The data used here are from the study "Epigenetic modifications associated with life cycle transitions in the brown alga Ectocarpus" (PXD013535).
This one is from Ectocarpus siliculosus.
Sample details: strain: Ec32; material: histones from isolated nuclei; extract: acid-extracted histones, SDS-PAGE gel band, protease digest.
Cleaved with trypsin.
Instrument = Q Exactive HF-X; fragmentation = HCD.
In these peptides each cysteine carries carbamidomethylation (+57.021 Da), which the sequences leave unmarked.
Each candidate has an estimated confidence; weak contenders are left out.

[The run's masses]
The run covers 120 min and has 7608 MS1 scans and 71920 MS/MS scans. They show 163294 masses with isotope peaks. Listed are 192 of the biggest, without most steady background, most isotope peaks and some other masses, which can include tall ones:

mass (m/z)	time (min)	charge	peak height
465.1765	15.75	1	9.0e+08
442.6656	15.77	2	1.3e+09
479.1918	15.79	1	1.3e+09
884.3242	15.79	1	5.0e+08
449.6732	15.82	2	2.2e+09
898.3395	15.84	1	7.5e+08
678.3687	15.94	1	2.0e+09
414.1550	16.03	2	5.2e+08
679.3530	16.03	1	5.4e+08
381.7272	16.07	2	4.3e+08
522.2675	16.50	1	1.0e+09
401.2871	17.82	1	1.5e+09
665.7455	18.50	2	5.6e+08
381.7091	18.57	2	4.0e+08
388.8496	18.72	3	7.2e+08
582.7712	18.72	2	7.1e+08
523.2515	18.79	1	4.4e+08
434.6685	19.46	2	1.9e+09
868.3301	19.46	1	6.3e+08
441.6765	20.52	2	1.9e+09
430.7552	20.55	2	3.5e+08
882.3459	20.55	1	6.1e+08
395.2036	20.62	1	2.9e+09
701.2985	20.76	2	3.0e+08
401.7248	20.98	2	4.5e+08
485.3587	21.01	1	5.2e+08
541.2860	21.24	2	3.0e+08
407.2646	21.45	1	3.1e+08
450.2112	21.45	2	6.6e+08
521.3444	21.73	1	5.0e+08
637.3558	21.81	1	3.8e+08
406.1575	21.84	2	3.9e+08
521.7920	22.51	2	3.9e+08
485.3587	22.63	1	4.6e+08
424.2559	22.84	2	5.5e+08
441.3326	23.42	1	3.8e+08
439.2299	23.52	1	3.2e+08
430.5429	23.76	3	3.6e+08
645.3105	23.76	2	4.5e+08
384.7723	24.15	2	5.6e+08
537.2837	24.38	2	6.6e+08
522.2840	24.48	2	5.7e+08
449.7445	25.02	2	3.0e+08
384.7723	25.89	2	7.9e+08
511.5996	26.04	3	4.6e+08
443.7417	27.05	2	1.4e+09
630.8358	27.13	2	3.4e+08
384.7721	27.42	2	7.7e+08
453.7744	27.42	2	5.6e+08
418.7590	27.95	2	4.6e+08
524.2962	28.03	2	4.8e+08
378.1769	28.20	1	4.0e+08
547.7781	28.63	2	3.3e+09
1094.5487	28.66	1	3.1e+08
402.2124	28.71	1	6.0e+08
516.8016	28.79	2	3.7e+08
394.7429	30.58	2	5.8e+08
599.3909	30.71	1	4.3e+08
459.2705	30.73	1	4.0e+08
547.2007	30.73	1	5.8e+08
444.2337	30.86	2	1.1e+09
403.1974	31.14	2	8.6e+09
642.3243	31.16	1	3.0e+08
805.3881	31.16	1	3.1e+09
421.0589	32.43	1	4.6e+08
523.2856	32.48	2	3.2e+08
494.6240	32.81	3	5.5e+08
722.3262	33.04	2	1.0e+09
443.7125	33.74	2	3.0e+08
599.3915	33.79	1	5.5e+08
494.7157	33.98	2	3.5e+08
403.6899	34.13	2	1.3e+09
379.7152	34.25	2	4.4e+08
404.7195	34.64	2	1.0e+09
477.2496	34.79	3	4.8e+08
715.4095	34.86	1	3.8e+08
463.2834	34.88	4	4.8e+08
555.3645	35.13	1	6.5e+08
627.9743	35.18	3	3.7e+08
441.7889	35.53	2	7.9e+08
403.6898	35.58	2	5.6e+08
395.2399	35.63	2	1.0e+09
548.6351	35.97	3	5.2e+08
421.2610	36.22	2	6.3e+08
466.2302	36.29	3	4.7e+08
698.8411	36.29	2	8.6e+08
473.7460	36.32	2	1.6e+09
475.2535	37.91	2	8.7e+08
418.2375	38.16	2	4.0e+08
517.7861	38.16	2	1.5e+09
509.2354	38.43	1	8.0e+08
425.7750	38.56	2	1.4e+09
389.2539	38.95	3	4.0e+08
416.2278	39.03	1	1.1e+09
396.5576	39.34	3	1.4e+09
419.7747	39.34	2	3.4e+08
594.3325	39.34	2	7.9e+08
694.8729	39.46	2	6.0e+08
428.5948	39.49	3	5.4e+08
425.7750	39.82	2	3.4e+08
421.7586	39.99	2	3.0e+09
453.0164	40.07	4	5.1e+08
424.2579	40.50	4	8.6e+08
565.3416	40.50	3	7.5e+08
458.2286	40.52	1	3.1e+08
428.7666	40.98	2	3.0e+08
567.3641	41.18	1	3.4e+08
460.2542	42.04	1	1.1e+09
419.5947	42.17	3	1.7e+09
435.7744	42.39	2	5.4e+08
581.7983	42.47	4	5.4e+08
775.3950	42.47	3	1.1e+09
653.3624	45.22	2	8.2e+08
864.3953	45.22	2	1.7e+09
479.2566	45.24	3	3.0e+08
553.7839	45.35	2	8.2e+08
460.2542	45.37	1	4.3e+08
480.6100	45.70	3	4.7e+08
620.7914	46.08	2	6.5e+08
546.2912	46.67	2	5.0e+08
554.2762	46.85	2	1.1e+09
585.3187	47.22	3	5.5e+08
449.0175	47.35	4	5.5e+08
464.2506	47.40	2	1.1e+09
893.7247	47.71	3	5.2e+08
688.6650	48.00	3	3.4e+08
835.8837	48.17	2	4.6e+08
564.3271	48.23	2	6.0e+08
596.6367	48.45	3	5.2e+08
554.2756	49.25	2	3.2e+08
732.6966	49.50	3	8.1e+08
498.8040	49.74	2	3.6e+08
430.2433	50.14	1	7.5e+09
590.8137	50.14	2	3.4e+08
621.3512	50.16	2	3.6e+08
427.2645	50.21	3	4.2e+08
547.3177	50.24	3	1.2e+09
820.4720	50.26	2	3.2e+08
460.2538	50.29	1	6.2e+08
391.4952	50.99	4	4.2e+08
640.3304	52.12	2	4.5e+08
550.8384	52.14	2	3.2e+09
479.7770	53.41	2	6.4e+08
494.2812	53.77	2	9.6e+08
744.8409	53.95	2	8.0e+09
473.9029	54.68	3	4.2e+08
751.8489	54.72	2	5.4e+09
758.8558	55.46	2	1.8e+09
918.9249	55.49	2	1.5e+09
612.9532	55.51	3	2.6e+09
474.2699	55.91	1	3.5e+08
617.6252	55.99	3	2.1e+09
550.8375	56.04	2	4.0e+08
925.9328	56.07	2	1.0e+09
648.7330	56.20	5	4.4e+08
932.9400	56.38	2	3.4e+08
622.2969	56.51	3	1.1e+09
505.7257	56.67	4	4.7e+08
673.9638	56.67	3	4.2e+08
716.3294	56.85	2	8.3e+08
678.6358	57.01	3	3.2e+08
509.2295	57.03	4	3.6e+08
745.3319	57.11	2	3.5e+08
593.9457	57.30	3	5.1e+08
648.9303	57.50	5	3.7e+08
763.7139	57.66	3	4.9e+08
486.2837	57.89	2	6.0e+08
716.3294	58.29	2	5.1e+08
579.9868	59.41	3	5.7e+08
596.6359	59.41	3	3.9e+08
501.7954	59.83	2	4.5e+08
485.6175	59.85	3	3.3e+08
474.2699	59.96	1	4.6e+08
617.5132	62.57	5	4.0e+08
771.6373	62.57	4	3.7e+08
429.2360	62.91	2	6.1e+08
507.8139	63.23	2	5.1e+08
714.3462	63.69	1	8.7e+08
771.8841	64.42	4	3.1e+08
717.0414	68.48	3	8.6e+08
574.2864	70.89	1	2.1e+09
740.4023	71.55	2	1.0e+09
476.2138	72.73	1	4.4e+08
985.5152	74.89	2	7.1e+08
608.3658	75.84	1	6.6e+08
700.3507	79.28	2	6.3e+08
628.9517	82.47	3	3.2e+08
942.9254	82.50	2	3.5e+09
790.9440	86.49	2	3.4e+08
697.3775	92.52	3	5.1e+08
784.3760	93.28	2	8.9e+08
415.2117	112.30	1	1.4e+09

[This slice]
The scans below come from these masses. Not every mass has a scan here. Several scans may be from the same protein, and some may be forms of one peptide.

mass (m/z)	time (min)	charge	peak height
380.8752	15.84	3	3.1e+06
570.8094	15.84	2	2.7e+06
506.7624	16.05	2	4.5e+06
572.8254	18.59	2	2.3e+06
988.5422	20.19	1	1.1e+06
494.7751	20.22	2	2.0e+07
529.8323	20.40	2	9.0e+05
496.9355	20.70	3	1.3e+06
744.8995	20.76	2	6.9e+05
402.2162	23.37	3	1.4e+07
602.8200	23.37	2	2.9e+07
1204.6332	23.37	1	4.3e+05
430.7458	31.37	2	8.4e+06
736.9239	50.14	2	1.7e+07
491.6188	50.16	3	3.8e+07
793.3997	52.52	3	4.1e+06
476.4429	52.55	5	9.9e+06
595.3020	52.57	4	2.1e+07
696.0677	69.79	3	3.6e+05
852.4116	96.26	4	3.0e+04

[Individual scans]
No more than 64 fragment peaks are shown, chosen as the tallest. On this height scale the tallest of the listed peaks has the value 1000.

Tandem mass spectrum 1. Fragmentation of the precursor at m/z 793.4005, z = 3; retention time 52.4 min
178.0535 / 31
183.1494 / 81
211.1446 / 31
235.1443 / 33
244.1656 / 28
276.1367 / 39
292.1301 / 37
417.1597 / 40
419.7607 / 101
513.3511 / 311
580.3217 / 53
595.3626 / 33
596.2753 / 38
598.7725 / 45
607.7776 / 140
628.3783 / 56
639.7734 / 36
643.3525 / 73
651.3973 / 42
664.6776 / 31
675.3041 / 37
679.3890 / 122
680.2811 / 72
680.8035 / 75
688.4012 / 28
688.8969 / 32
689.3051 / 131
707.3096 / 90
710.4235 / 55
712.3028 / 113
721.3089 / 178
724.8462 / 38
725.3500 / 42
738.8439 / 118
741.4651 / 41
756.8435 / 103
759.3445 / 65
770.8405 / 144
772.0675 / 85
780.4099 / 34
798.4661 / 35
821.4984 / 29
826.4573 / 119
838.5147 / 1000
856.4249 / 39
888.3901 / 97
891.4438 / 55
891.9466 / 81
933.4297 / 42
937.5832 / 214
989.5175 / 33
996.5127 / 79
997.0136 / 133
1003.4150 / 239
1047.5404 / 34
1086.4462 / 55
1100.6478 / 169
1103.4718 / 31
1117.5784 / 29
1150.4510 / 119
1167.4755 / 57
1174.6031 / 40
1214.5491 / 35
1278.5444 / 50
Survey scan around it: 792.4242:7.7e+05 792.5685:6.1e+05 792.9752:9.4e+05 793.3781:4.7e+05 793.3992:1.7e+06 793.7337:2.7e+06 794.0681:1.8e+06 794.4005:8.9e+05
Fragment matches: 244.1656 y2 | 513.3511 y4 | 628.3783 y5 | 741.4651 y6 | 838.5147 y7 | 419.7607 y7++ | 937.5832 y8 | 1100.6478 y9 | 759.3445 b5 | 888.3901 b6 | 1003.4150 b7 | 1150.4510 b8 | 1278.5444 b9 | 639.7734 b9++ | 721.3089 b10++ | 770.8405 b11++ | 933.4297 b14++ | 679.3890 y11-H2O++ | 1086.4462 b8-CH4SO | 1214.5491 b9-CH4SO | 712.3028 b10-H2O++ | 772.0675 p-CH4SO+++ | 183.1494 internal PL-CO | 211.1446 internal PL | 276.1367 internal M(+15.99)K
Proposed peptide: FREYYEDM(+15.99)KYVPLDLRPK
Reliability: confident
Also possible: n/a

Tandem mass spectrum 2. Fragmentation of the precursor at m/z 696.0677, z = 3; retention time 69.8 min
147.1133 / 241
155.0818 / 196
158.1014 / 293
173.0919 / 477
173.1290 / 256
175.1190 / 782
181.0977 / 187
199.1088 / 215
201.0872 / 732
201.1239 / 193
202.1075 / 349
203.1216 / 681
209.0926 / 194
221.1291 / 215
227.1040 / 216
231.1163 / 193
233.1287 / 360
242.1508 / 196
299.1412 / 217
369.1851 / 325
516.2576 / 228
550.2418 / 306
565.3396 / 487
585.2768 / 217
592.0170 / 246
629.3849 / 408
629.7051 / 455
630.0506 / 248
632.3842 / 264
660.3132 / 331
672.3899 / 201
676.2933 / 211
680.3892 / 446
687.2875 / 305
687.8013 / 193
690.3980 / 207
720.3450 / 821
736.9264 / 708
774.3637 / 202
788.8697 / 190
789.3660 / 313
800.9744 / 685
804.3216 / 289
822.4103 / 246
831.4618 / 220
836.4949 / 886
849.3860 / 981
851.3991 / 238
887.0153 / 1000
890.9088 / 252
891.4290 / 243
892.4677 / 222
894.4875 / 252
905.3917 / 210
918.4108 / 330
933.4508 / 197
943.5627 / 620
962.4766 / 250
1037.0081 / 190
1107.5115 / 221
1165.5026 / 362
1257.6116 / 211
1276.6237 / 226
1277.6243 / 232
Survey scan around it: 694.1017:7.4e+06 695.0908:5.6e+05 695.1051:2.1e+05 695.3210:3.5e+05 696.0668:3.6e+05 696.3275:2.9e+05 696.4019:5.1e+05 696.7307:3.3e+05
Fragment matches: 175.1190 y1 | 565.3396 y9++ | 680.3892 y11++ | 736.9264 y12++ | 800.9744 y13++ | 836.4949 y14++ | 887.0153 y15++ | 943.5627 y16++ | 672.3899 y17+++ | 201.0872 b2 | 173.0919 a2 | 690.3980 p-NH3+++
Proposed peptide: AELTAKLTELRTELQTLR
Reliability: probable
Also possible: n/a
Likely co-fragmented peptide: YYGGNQVVDQIEGLCQSR/3 at m/z 695.99, with 550.2418 y4 | 720.3450 y6 | 849.3860 y7 | 962.4766 y8

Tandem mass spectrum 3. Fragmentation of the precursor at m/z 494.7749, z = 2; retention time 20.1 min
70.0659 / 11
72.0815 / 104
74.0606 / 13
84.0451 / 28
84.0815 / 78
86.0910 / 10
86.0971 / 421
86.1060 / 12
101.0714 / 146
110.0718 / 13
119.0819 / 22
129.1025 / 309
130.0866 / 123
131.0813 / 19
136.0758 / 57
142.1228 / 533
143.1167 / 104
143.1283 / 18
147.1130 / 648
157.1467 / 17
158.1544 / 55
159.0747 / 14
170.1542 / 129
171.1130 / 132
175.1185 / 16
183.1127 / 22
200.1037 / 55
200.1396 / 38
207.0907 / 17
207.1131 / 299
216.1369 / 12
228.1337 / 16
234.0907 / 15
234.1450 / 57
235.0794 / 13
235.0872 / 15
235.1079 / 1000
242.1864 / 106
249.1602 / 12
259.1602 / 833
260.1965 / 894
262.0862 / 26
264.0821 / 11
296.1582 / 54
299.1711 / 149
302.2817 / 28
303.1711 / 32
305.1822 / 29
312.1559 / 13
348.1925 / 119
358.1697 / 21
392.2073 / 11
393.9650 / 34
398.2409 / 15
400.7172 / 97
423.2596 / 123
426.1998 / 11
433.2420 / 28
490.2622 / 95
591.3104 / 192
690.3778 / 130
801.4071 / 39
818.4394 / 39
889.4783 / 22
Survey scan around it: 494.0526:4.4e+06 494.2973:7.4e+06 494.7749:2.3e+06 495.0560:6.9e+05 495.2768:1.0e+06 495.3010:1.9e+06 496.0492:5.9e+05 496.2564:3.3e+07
Fragment matches: 147.1130 y1 | 234.1450 y2 | 305.1822 y3 | 433.2420 y5 | 490.2622 y6 | 591.3104 y7 | 296.1582 y7++ | 690.3778 y8 | 818.4394 y9 | 889.4783 y10 | 171.1130 b2 | 299.1711 b3 | 398.2409 b4 | 129.1025 y1-H2O | 130.0866 y1-NH3 | 216.1369 y2-H2O | 801.4071 y9-NH3 | 400.7172 y9-H2O++ | 143.1167 a2 | 200.1037 internal GAA | 72.0815 immonium V | 74.0606 immonium T | 84.0451 immonium Q-NH3 | 84.0815 immonium K-NH3 | 101.0714 immonium Q
Proposed peptide: VAQVTGGAASK
Reliability: confident
Also possible: n/a

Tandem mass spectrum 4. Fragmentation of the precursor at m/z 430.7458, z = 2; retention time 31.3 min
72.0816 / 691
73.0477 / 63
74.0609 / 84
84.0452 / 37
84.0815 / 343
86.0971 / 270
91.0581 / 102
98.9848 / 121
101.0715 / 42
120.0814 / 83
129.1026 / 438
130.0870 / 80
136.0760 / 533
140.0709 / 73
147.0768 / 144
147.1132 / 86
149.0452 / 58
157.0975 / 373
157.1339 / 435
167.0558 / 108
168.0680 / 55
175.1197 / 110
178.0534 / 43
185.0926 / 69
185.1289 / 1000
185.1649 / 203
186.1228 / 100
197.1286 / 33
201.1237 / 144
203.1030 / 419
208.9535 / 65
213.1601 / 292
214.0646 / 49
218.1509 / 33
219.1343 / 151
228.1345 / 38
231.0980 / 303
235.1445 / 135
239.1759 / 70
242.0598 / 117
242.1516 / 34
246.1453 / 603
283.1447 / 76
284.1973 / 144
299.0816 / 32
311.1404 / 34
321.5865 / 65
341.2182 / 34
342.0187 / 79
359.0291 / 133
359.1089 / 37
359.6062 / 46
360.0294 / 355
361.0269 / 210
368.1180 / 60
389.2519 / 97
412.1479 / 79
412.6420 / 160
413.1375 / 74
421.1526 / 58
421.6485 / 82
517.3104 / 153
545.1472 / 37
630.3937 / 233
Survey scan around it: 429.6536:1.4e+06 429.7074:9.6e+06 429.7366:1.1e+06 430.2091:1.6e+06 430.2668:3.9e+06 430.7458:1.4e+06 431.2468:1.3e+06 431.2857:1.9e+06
Fragment matches: 175.1197 y1 | 389.2519 y3 | 517.3104 y4 | 630.3937 y5 | 231.0980 b2 | 74.0609 a1 | 203.1030 a2 | 84.0452 immonium E-H2O | 86.0971 immonium L/I | 101.0715 immonium Q
Proposed peptide: TELQTLR
Reliability: probable
Also possible: n/a

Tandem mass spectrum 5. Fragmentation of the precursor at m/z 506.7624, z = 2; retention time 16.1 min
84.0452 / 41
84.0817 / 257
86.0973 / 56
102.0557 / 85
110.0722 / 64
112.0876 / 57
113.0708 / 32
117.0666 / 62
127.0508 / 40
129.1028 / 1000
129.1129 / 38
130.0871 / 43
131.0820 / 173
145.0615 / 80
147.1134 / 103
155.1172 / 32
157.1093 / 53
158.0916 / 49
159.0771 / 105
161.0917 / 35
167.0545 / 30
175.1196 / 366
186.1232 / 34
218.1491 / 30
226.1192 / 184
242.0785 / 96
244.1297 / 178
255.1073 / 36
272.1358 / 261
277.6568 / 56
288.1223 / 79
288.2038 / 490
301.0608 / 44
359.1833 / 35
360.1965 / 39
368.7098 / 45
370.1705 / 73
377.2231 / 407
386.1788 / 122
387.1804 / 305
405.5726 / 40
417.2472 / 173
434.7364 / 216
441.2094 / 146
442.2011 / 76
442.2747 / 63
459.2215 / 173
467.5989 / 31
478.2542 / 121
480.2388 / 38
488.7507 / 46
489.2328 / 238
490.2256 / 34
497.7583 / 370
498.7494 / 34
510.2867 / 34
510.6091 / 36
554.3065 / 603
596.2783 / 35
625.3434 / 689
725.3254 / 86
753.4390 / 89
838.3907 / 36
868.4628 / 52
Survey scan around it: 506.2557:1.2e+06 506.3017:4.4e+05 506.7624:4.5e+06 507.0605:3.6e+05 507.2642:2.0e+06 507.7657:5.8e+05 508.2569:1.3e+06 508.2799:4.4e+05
Fragment matches: 175.1196 y1 | 288.2038 y2 | 417.2472 y3 | 554.3065 y4 | 277.6568 y4++ | 625.3434 y5 | 753.4390 y6 | 377.2231 y6++ | 868.4628 y7 | 434.7364 y7++ | 478.2542 y8++ | 145.0615 b2 | 459.2215 b5 | 596.2783 b6 | 725.3254 b7 | 157.1093 y1-H2O | 158.0916 y1-NH3 | 368.7098 y6-NH3++ | 127.0508 b2-H2O | 242.0785 b3-H2O | 370.1705 b4-H2O | 441.2094 b5-H2O | 117.0666 a2 | 497.7583 p-H2O++ | 244.1297 internal DK | 84.0452 immonium E-H2O | 84.0817 immonium K-NH3 | 86.0973 immonium L/I | 102.0557 immonium E | 110.0722 immonium H | 112.0876 immonium R-NH3 | 129.1129 immonium R
Proposed peptide: GSDKAHELR
Reliability: confident
Also possible: n/a

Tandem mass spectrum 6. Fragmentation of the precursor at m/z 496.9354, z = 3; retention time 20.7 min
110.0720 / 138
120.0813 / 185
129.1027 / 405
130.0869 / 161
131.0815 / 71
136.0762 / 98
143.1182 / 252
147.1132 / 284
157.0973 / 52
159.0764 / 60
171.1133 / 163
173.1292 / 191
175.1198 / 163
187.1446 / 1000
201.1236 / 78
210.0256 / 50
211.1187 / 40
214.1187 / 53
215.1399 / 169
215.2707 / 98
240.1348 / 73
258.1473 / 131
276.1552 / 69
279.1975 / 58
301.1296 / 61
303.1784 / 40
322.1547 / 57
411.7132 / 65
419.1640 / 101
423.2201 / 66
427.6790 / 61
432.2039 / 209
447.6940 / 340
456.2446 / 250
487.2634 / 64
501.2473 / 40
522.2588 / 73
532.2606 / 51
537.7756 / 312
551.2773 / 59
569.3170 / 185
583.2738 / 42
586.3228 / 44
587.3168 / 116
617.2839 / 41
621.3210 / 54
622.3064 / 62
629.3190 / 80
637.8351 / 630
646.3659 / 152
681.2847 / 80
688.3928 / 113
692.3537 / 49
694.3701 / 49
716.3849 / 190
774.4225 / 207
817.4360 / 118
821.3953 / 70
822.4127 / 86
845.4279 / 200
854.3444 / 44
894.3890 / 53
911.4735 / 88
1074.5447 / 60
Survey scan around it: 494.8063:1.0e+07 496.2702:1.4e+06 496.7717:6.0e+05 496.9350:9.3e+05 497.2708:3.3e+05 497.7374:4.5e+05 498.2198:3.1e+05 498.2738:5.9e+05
Fragment matches: 175.1198 y1 | 303.1784 y2 | 646.3659 y5 | 774.4225 y6 | 911.4735 y7 | 456.2446 y7++ | 1074.5447 y8 | 537.7756 y8++ | 587.3168 y9++ | 637.8351 y10++ | 694.3701 y11++ | 215.1399 b2 | 629.3190 y10-NH3++ | 187.1446 a2 | 173.1292 internal TV-CO | 201.1236 internal TV | 301.1296 internal YH | 501.2473 internal TVYH | 110.0720 immonium H | 136.0762 immonium Y
Proposed peptide: TLTVYHQSQKQR
Reliability: confident
Also possible: n/a

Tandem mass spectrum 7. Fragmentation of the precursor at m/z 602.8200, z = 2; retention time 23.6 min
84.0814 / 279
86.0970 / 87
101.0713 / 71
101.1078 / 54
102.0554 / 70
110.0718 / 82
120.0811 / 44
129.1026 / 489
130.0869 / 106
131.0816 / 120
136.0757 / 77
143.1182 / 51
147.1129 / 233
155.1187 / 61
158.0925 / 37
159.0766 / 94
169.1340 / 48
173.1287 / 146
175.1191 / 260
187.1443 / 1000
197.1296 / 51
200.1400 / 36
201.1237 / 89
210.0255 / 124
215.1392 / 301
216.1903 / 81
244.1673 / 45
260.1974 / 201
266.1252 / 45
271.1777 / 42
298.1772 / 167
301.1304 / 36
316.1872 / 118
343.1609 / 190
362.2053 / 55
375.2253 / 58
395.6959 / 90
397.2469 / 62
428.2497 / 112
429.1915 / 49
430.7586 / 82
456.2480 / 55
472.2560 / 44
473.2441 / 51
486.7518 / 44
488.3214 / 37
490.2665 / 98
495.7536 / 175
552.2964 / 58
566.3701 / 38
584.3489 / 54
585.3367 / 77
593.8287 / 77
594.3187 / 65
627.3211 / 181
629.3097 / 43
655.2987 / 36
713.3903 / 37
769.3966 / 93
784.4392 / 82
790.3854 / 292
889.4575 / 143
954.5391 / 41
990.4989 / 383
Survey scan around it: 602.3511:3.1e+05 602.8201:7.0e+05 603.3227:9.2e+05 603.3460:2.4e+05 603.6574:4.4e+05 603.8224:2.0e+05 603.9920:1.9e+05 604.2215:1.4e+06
Against scan 6, this peptide measures about 284.16 Da lighter. Recurring here: scan 6's b2. Moved by the same mass, divided by the ion's charge: that scan's y5 to 362.2053 (y3 here), y6 to 490.2665 (y4 here), y7 to 627.3211 (y5 here), y8 to 790.3854 (y6 here), y8++ to 395.6959 (y6++ here).
Fragment matches: 147.1129 y1 | 362.2053 y3 | 490.2665 y4 | 627.3211 y5 | 790.3854 y6 | 395.6959 y6++ | 889.4575 y7 | 990.4989 y8 | 495.7536 y8++ | 552.2964 y9++ | 215.1392 b2 | 316.1872 b3 | 129.1026 y1-H2O | 130.0869 y1-NH3 | 472.2560 y4-H2O | 486.7518 y8-H2O++ | 197.1296 b2-H2O | 298.1772 b3-H2O | 397.2469 b4-H2O | 187.1443 a2 | 173.1287 internal TV-CO | 201.1237 internal TV | 266.1252 internal HQ | 301.1304 internal YH | 429.1915 internal YHQ | 84.0814 immonium K-NH3 | 86.0970 immonium L/I | 101.0713 immonium Q | 101.1078 immonium K | 110.0718 immonium H | 136.0757 immonium Y
Proposed peptide: TLTVYHQSQK
Reliability: confident
Also possible: n/a

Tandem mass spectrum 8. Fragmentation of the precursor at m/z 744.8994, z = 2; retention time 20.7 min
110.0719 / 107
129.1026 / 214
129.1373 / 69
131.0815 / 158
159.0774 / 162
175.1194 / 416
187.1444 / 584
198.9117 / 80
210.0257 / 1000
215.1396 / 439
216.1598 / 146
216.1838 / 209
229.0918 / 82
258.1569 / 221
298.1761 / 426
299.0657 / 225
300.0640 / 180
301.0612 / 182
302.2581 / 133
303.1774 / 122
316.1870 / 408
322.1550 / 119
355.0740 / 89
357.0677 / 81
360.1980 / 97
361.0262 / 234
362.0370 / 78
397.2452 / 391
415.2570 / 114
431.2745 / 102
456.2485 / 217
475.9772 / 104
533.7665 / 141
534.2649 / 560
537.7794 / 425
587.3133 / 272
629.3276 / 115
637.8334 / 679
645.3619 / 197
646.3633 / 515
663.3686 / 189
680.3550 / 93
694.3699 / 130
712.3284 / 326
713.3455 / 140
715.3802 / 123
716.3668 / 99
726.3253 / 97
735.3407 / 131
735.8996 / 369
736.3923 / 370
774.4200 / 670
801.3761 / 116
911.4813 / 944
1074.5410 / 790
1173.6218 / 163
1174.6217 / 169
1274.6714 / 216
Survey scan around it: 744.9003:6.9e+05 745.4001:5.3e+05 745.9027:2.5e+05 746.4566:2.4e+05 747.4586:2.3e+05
The same neutral mass as scan 6, at another charge and at about the same time. Shared peaks include scan 6's y6, y7, y7++, y8, y8++, y9++, y10++ and y11++.
Fragment matches: 175.1194 y1 | 303.1774 y2 | 431.2745 y3 | 646.3633 y5 | 774.4200 y6 | 911.4813 y7 | 456.2485 y7++ | 1074.5410 y8 | 537.7794 y8++ | 1173.6218 y9 | 587.3133 y9++ | 1274.6714 y10 | 637.8334 y10++ | 694.3699 y11++ | 215.1396 b2 | 316.1870 b3 | 415.2570 b4 | 715.3802 b6 | 629.3276 y5-NH3 | 298.1761 b3-H2O | 397.2452 b4-H2O | 187.1444 a2 | 735.8996 p-H2O++ | 736.3923 p-NH3++ | 110.0719 immonium H | 1174.6217 y9 M+1
Proposed peptide: TLTVYHQSQKQR
Reliability: confident
Also possible: n/a

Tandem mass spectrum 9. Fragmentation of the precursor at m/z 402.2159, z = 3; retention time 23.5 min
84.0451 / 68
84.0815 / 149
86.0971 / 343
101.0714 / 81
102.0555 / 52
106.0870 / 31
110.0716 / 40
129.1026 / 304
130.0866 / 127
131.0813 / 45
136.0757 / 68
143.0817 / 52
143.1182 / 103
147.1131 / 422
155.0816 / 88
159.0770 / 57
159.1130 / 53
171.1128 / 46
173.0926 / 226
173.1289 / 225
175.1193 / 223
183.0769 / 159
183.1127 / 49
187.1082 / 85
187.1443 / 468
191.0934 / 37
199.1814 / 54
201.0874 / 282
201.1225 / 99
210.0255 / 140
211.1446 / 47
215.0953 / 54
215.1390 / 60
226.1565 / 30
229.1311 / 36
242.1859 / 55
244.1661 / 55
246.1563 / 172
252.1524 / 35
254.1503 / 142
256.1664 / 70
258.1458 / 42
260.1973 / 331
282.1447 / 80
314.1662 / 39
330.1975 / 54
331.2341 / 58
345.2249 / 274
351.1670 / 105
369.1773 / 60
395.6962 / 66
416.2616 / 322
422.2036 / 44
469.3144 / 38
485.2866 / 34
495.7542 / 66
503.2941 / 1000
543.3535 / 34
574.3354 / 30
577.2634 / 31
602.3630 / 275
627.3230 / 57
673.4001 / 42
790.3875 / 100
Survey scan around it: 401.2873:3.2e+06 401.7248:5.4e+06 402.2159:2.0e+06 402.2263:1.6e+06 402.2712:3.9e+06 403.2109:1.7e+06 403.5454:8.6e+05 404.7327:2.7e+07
Same neutral mass as scan 7, in a different charge state and at about the same time. Shared peaks include scan 7's b2, y1, y5, y6, y6++ and y8++.
Fragment matches: 147.1131 y1 | 627.3230 y5 | 314.1662 y5++ | 790.3875 y6 | 395.6962 y6++ | 495.7542 y8++ | 215.1390 b2 | 129.1026 y1-H2O | 130.0866 y1-NH3 | 258.1458 y2-NH3 | 173.0926 y3-NH3++ | 187.1443 a2 | 84.0451 immonium Q-NH3 | 84.0815 immonium K-NH3 | 86.0971 immonium L/I | 101.0714 immonium Q | 110.0716 immonium H | 136.0757 immonium Y
Proposed peptide: TLTVYHQSQK
Reliability: probable
Also possible: n/a

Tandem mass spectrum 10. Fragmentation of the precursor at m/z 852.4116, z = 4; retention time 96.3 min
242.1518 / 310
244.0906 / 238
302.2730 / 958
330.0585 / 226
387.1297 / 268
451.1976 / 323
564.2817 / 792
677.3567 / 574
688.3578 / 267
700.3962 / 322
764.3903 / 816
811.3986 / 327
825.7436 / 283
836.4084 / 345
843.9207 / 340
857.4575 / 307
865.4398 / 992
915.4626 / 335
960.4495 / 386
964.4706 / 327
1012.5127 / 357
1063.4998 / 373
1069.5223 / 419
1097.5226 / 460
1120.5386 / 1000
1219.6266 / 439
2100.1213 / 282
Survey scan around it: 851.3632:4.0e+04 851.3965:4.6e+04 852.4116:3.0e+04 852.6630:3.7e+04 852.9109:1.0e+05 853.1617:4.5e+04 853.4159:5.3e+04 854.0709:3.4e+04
Fragment matches: none made
Proposed peptide: unidentified

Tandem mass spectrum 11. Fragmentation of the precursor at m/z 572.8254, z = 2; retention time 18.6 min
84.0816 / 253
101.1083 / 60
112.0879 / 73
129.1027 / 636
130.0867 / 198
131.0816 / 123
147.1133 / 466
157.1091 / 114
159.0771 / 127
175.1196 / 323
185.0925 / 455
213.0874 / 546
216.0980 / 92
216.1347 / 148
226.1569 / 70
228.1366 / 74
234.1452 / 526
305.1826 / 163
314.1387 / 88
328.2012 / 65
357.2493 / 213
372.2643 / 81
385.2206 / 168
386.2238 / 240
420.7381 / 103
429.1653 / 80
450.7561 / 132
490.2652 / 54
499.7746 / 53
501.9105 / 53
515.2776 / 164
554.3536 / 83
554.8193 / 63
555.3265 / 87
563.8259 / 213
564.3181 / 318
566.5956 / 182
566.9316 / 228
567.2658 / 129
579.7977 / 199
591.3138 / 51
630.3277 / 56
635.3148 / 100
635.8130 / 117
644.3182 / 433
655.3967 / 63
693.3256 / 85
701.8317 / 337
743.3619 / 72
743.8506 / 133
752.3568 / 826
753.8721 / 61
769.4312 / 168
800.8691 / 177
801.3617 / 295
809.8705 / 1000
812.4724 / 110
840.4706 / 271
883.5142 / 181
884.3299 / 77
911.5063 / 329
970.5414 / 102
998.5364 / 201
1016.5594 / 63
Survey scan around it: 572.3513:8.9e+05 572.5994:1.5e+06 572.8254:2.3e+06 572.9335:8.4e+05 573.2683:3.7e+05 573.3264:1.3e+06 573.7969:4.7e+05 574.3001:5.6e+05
Relative to scan 3, this peptide measures about 156.10 Da heavier. Shared peaks include scan 3's y1, y2, y3, y6 and y7.
Fragment matches: 147.1133 y1 | 234.1452 y2 | 305.1826 y3 | 490.2652 y6 | 591.3138 y7 | 655.3967 b6 | 328.2012 b6++ | 769.4312 b8 | 385.2206 b8++ | 840.4706 b9 | 420.7381 b9++ | 911.5063 b10 | 998.5364 b11 | 499.7746 b11++ | 129.1027 y1-H2O | 130.0867 y1-NH3 | 216.1347 y2-H2O | 970.5414 y11-H2O | 812.4724 a9 | 883.5142 a10 | 563.8259 p-H2O++ | 564.3181 p-NH3++ | 216.0980 internal TGG | 84.0816 immonium K-NH3 | 101.1083 immonium K | 112.0879 immonium R-NH3
Proposed peptide: RVAQVTGGAASK
Reliability: confident
Also possible: n/a

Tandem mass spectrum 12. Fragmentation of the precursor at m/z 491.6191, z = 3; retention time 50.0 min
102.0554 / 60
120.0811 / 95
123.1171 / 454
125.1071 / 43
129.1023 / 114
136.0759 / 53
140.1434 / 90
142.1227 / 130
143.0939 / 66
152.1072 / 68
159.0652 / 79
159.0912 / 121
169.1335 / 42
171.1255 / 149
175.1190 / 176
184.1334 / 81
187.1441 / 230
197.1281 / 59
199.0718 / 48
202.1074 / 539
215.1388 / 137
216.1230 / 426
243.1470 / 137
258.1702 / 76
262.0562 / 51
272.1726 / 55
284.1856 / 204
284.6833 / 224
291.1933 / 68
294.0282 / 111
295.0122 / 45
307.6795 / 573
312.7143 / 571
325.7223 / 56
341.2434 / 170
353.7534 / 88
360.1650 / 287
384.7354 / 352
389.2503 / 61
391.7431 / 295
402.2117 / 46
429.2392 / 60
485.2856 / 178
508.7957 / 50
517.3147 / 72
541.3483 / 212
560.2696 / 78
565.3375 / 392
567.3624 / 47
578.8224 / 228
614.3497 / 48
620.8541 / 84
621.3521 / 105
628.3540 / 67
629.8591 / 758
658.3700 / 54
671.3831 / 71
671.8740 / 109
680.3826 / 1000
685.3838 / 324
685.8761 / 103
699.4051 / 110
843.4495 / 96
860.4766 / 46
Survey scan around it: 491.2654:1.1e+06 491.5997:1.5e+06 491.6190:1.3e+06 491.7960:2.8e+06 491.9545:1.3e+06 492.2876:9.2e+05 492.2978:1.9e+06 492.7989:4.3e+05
Against scan 4, this peptide measures about 612.36 Da heavier. Recurring here: that scan's y1 and y3. Moved by the same mass: that scan's b2 to 843.4495 (b7 here).
Fragment matches: 175.1190 y1 | 389.2503 y3 | 860.4766 y7 | 508.7957 y8++ | 565.3375 y9++ | 629.8591 y10++ | 680.3826 y11++ | 215.1388 b2 | 843.4495 b7 | 620.8541 y10-H2O++ | 671.3831 y11-H2O++ | 671.8740 y11-NH3++ | 197.1281 b2-H2O | 187.1441 a2 | 102.0554 immonium E | 621.3521 y10-H2O++ M+1
Proposed peptide: LTELRTELQTLR
Reliability: confident
Also possible: n/a

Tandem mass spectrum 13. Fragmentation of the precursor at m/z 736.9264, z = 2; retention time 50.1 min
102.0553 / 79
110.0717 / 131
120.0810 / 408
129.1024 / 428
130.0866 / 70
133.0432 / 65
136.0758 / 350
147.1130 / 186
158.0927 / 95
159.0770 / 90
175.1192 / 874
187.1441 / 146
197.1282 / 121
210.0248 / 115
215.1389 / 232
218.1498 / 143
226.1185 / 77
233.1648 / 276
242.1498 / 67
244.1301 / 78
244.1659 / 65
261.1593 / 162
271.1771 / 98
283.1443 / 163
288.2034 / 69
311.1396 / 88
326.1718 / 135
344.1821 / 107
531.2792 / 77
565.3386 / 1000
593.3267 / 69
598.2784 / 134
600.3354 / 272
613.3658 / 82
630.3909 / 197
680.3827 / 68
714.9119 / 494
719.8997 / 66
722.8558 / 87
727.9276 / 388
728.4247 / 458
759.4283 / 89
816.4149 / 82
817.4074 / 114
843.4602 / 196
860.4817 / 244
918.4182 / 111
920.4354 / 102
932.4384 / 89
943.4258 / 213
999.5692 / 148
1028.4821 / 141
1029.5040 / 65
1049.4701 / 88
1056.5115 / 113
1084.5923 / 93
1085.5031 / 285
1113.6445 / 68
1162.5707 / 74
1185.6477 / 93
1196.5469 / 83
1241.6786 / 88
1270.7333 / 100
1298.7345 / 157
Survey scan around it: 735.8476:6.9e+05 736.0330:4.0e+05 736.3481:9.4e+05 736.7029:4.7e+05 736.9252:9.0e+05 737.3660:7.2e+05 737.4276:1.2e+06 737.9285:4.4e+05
Same neutral mass as scan 12, in a different charge state and at about the same time. Recurring here: that scan's b2, b7, y1, y7, y9++ and y11++.
Fragment matches: 175.1192 y1 | 288.2034 y2 | 630.3909 y5 | 759.4283 y6 | 860.4817 y7 | 565.3386 y9++ | 680.3827 y11++ | 215.1389 b2 | 344.1821 b3 | 613.3658 b5 | 843.4602 b7 | 1084.5923 b9 | 1185.6477 b10 | 593.3267 b10++ | 1298.7345 b11 | 158.0927 y1-NH3 | 271.1771 y2-NH3 | 999.5692 y8-NH3 | 1241.6786 y10-NH3 | 197.1282 b2-H2O | 326.1718 b3-H2O | 187.1441 a2 | 1270.7333 a11 | 727.9276 p-H2O++ | 242.1498 internal LQ | 102.0553 immonium E | 728.4247 p-H2O++ M+1
Proposed peptide: LTELRTELQTLR
Reliability: confident
Also possible: n/a

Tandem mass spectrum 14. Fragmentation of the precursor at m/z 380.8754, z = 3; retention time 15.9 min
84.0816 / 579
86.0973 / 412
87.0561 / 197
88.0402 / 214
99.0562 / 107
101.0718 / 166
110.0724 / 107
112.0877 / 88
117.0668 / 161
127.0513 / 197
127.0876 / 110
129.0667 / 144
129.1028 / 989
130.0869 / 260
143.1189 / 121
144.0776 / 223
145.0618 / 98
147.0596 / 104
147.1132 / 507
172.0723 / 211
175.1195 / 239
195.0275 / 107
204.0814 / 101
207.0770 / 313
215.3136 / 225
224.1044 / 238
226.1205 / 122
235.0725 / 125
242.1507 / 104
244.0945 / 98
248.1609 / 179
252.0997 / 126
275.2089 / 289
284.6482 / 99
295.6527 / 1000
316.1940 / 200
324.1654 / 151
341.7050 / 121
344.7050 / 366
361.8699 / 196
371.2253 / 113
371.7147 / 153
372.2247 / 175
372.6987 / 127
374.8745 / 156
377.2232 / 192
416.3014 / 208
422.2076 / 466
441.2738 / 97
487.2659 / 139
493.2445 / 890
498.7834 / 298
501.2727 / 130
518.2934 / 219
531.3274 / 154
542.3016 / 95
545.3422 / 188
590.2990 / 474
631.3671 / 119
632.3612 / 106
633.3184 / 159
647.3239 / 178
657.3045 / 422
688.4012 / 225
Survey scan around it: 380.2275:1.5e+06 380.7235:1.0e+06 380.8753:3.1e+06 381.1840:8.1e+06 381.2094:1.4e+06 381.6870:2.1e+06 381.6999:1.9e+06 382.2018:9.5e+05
Against scan 5, this peptide measures about 128.09 Da heavier. Shared peaks include that scan's b2. Shifted by that mass, divided by the ion's charge: that scan's y2 to 416.3014 (y3 here), y3 to 545.3422 (y4 here), y4++ to 341.7050 (y5++ here), y6++ to 441.2738 (y7++ here), y7++ to 498.7834 (y8++ here).
Fragment matches: 147.1132 y1 | 416.3014 y3 | 545.3422 y4 | 341.7050 y5++ | 377.2232 y6++ | 441.2738 y7++ | 498.7834 y8++ | 542.3016 y9++ | 361.8699 y9+++ | 145.0618 b2 | 129.1028 y1-H2O | 130.0869 y1-NH3 | 127.0513 b2-H2O | 117.0668 a2 | 374.8745 p-H2O+++ | 84.0816 immonium K-NH3 | 86.0973 immonium L/I | 88.0402 immonium D | 110.0724 immonium H | 112.0877 immonium R-NH3
Proposed peptide: GSDKAHELRK
Reliability: confident
Also possible: n/a

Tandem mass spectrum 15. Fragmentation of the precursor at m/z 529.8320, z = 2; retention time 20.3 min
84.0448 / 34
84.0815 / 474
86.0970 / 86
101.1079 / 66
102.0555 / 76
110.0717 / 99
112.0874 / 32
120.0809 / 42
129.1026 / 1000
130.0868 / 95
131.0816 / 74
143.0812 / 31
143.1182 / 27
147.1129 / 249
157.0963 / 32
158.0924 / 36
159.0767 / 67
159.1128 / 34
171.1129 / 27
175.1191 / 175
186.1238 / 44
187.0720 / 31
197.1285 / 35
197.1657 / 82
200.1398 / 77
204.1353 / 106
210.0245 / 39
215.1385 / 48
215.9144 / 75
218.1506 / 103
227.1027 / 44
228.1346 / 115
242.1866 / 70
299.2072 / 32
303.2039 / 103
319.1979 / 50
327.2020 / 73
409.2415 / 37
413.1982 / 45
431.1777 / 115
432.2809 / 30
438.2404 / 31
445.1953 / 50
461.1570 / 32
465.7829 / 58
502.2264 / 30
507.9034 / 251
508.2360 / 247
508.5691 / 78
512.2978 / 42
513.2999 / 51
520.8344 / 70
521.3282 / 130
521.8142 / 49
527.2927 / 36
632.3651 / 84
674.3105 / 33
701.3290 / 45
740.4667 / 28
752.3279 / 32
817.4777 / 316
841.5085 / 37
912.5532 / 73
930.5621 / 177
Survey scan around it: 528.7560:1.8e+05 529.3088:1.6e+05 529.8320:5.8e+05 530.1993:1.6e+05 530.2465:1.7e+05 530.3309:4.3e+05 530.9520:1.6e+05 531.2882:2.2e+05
Fragment matches: 147.1129 y1 | 218.1506 y2 | 319.1979 y3 | 432.2809 y4 | 632.3651 y6 | 817.4777 y8 | 409.2415 y8++ | 930.5621 y9 | 465.7829 y9++ | 242.1866 b2 | 299.2072 b3 | 740.4667 b7 | 841.5085 b8 | 912.5532 b9 | 129.1026 y1-H2O | 130.0868 y1-NH3 | 200.1398 y2-H2O | 101.1079 a1 | 520.8344 p-H2O++ | 84.0448 immonium E-H2O | 84.0815 immonium K-NH3 | 86.0970 immonium L/I | 102.0555 immonium E
Proposed peptide: KLGKAELTAK
Reliability: confident
Also possible: n/a

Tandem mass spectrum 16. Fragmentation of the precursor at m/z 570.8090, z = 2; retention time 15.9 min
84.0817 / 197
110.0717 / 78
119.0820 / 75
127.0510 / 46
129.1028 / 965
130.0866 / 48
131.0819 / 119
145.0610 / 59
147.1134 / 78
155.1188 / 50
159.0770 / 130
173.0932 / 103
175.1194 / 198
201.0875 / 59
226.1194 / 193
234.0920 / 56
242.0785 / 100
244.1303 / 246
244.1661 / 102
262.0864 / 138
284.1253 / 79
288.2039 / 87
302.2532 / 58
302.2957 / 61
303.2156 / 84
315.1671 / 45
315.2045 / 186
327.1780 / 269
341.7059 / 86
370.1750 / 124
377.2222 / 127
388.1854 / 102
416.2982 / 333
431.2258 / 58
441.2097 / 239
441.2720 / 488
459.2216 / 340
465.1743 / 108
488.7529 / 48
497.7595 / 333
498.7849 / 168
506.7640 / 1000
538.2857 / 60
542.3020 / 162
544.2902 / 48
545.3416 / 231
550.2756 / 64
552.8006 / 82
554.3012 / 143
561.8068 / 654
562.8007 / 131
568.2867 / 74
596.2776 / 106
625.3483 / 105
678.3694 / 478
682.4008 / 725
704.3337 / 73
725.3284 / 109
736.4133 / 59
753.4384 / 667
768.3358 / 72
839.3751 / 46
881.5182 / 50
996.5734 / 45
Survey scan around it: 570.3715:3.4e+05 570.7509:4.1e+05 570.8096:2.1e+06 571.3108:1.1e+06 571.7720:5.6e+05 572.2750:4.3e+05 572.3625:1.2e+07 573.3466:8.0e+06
The same neutral mass as scan 14, at another charge and at about the same time. The peaks in common include that scan's y1, y3, y4, y5++, y6++, y7++, y8++ and y9++.
Fragment matches: 147.1134 y1 | 303.2156 y2 | 416.2982 y3 | 545.3416 y4 | 682.4008 y5 | 341.7059 y5++ | 753.4384 y6 | 377.2222 y6++ | 441.2720 y7++ | 996.5734 y8 | 498.7849 y8++ | 542.3020 y9++ | 145.0610 b2 | 388.1854 b4 | 459.2216 b5 | 596.2776 b6 | 725.3284 b7 | 497.7595 b9++ | 129.1028 y1-H2O | 130.0866 y1-NH3 | 736.4133 y6-NH3 | 127.0510 b2-H2O | 242.0785 b3-H2O | 370.1750 b4-H2O | 441.2097 b5-H2O | 488.7529 b9-H2O++ | 431.2258 a5 | 568.2867 a6 | 561.8068 p-H2O++ | 244.1303 internal DK | 315.1671 internal DKA | 84.0817 immonium K-NH3 | 110.0717 immonium H
Proposed peptide: GSDKAHELRK
Reliability: confident
Also possible: n/a

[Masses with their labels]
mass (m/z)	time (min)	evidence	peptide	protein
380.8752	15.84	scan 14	GSDKAHELRK	Ribosomal protein L35, isoform CRA_b (D8LJI2)
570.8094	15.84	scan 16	GSDKAHELRK	Ribosomal protein L35, isoform CRA_b (D8LJI2)
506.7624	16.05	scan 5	GSDKAHELR	Ribosomal protein L35, isoform CRA_b (D8LJI2)
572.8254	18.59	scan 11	RVAQVTGGAASK	Ribosomal protein L35, isoform CRA_b (D8LJI2)
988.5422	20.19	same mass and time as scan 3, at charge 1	VAQVTGGAASK	Ribosomal protein L35, isoform CRA_b (D8LJI2)
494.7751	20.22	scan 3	VAQVTGGAASK	Ribosomal protein L35, isoform CRA_b (D8LJI2)
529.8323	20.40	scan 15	KLGKAELTAK	Ribosomal protein L35, isoform CRA_b (D8LJI2)
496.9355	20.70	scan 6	TLTVYHQSQKQR	Ribosomal protein L35, isoform CRA_b (D8LJI2)
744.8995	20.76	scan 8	TLTVYHQSQKQR	Ribosomal protein L35, isoform CRA_b (D8LJI2)
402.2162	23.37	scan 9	TLTVYHQSQK	Ribosomal protein L35, isoform CRA_b (D8LJI2)
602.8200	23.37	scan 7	TLTVYHQSQK	Ribosomal protein L35, isoform CRA_b (D8LJI2)
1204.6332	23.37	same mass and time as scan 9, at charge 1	TLTVYHQSQK	Ribosomal protein L35, isoform CRA_b (D8LJI2)
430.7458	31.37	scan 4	TELQTLR	Ribosomal protein L35, isoform CRA_b (D8LJI2)
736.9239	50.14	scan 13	LTELRTELQTLR	Ribosomal protein L35, isoform CRA_b (D8LJI2)
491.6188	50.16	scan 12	LTELRTELQTLR	Ribosomal protein L35, isoform CRA_b (D8LJI2)
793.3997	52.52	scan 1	FREYYEDM(+15.99)KYVPLDLRPK	Ribosomal protein L35, isoform CRA_b (D8LJI2)
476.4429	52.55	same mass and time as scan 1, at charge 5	FREYYEDM(+15.99)KYVPLDLRPK	Ribosomal protein L35, isoform CRA_b (D8LJI2)
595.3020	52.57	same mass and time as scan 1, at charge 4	FREYYEDM(+15.99)KYVPLDLRPK	Ribosomal protein L35, isoform CRA_b (D8LJI2)
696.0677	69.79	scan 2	AELTAKLTELRTELQTLR	Ribosomal protein L35, isoform CRA_b (D8LJI2)
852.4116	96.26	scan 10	unlabelled	-

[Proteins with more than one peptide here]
- Scans 1, 2, 3, 4, 5, 6, 7, 8, 9, 11, 12, 13, 14, 15 and 16: 11 peptides of Ribosomal protein L35, isoform CRA_b (Esi_0026_0025, D8LJI2). These scans cover residues 2-43 and 57-86 of its 123 residues.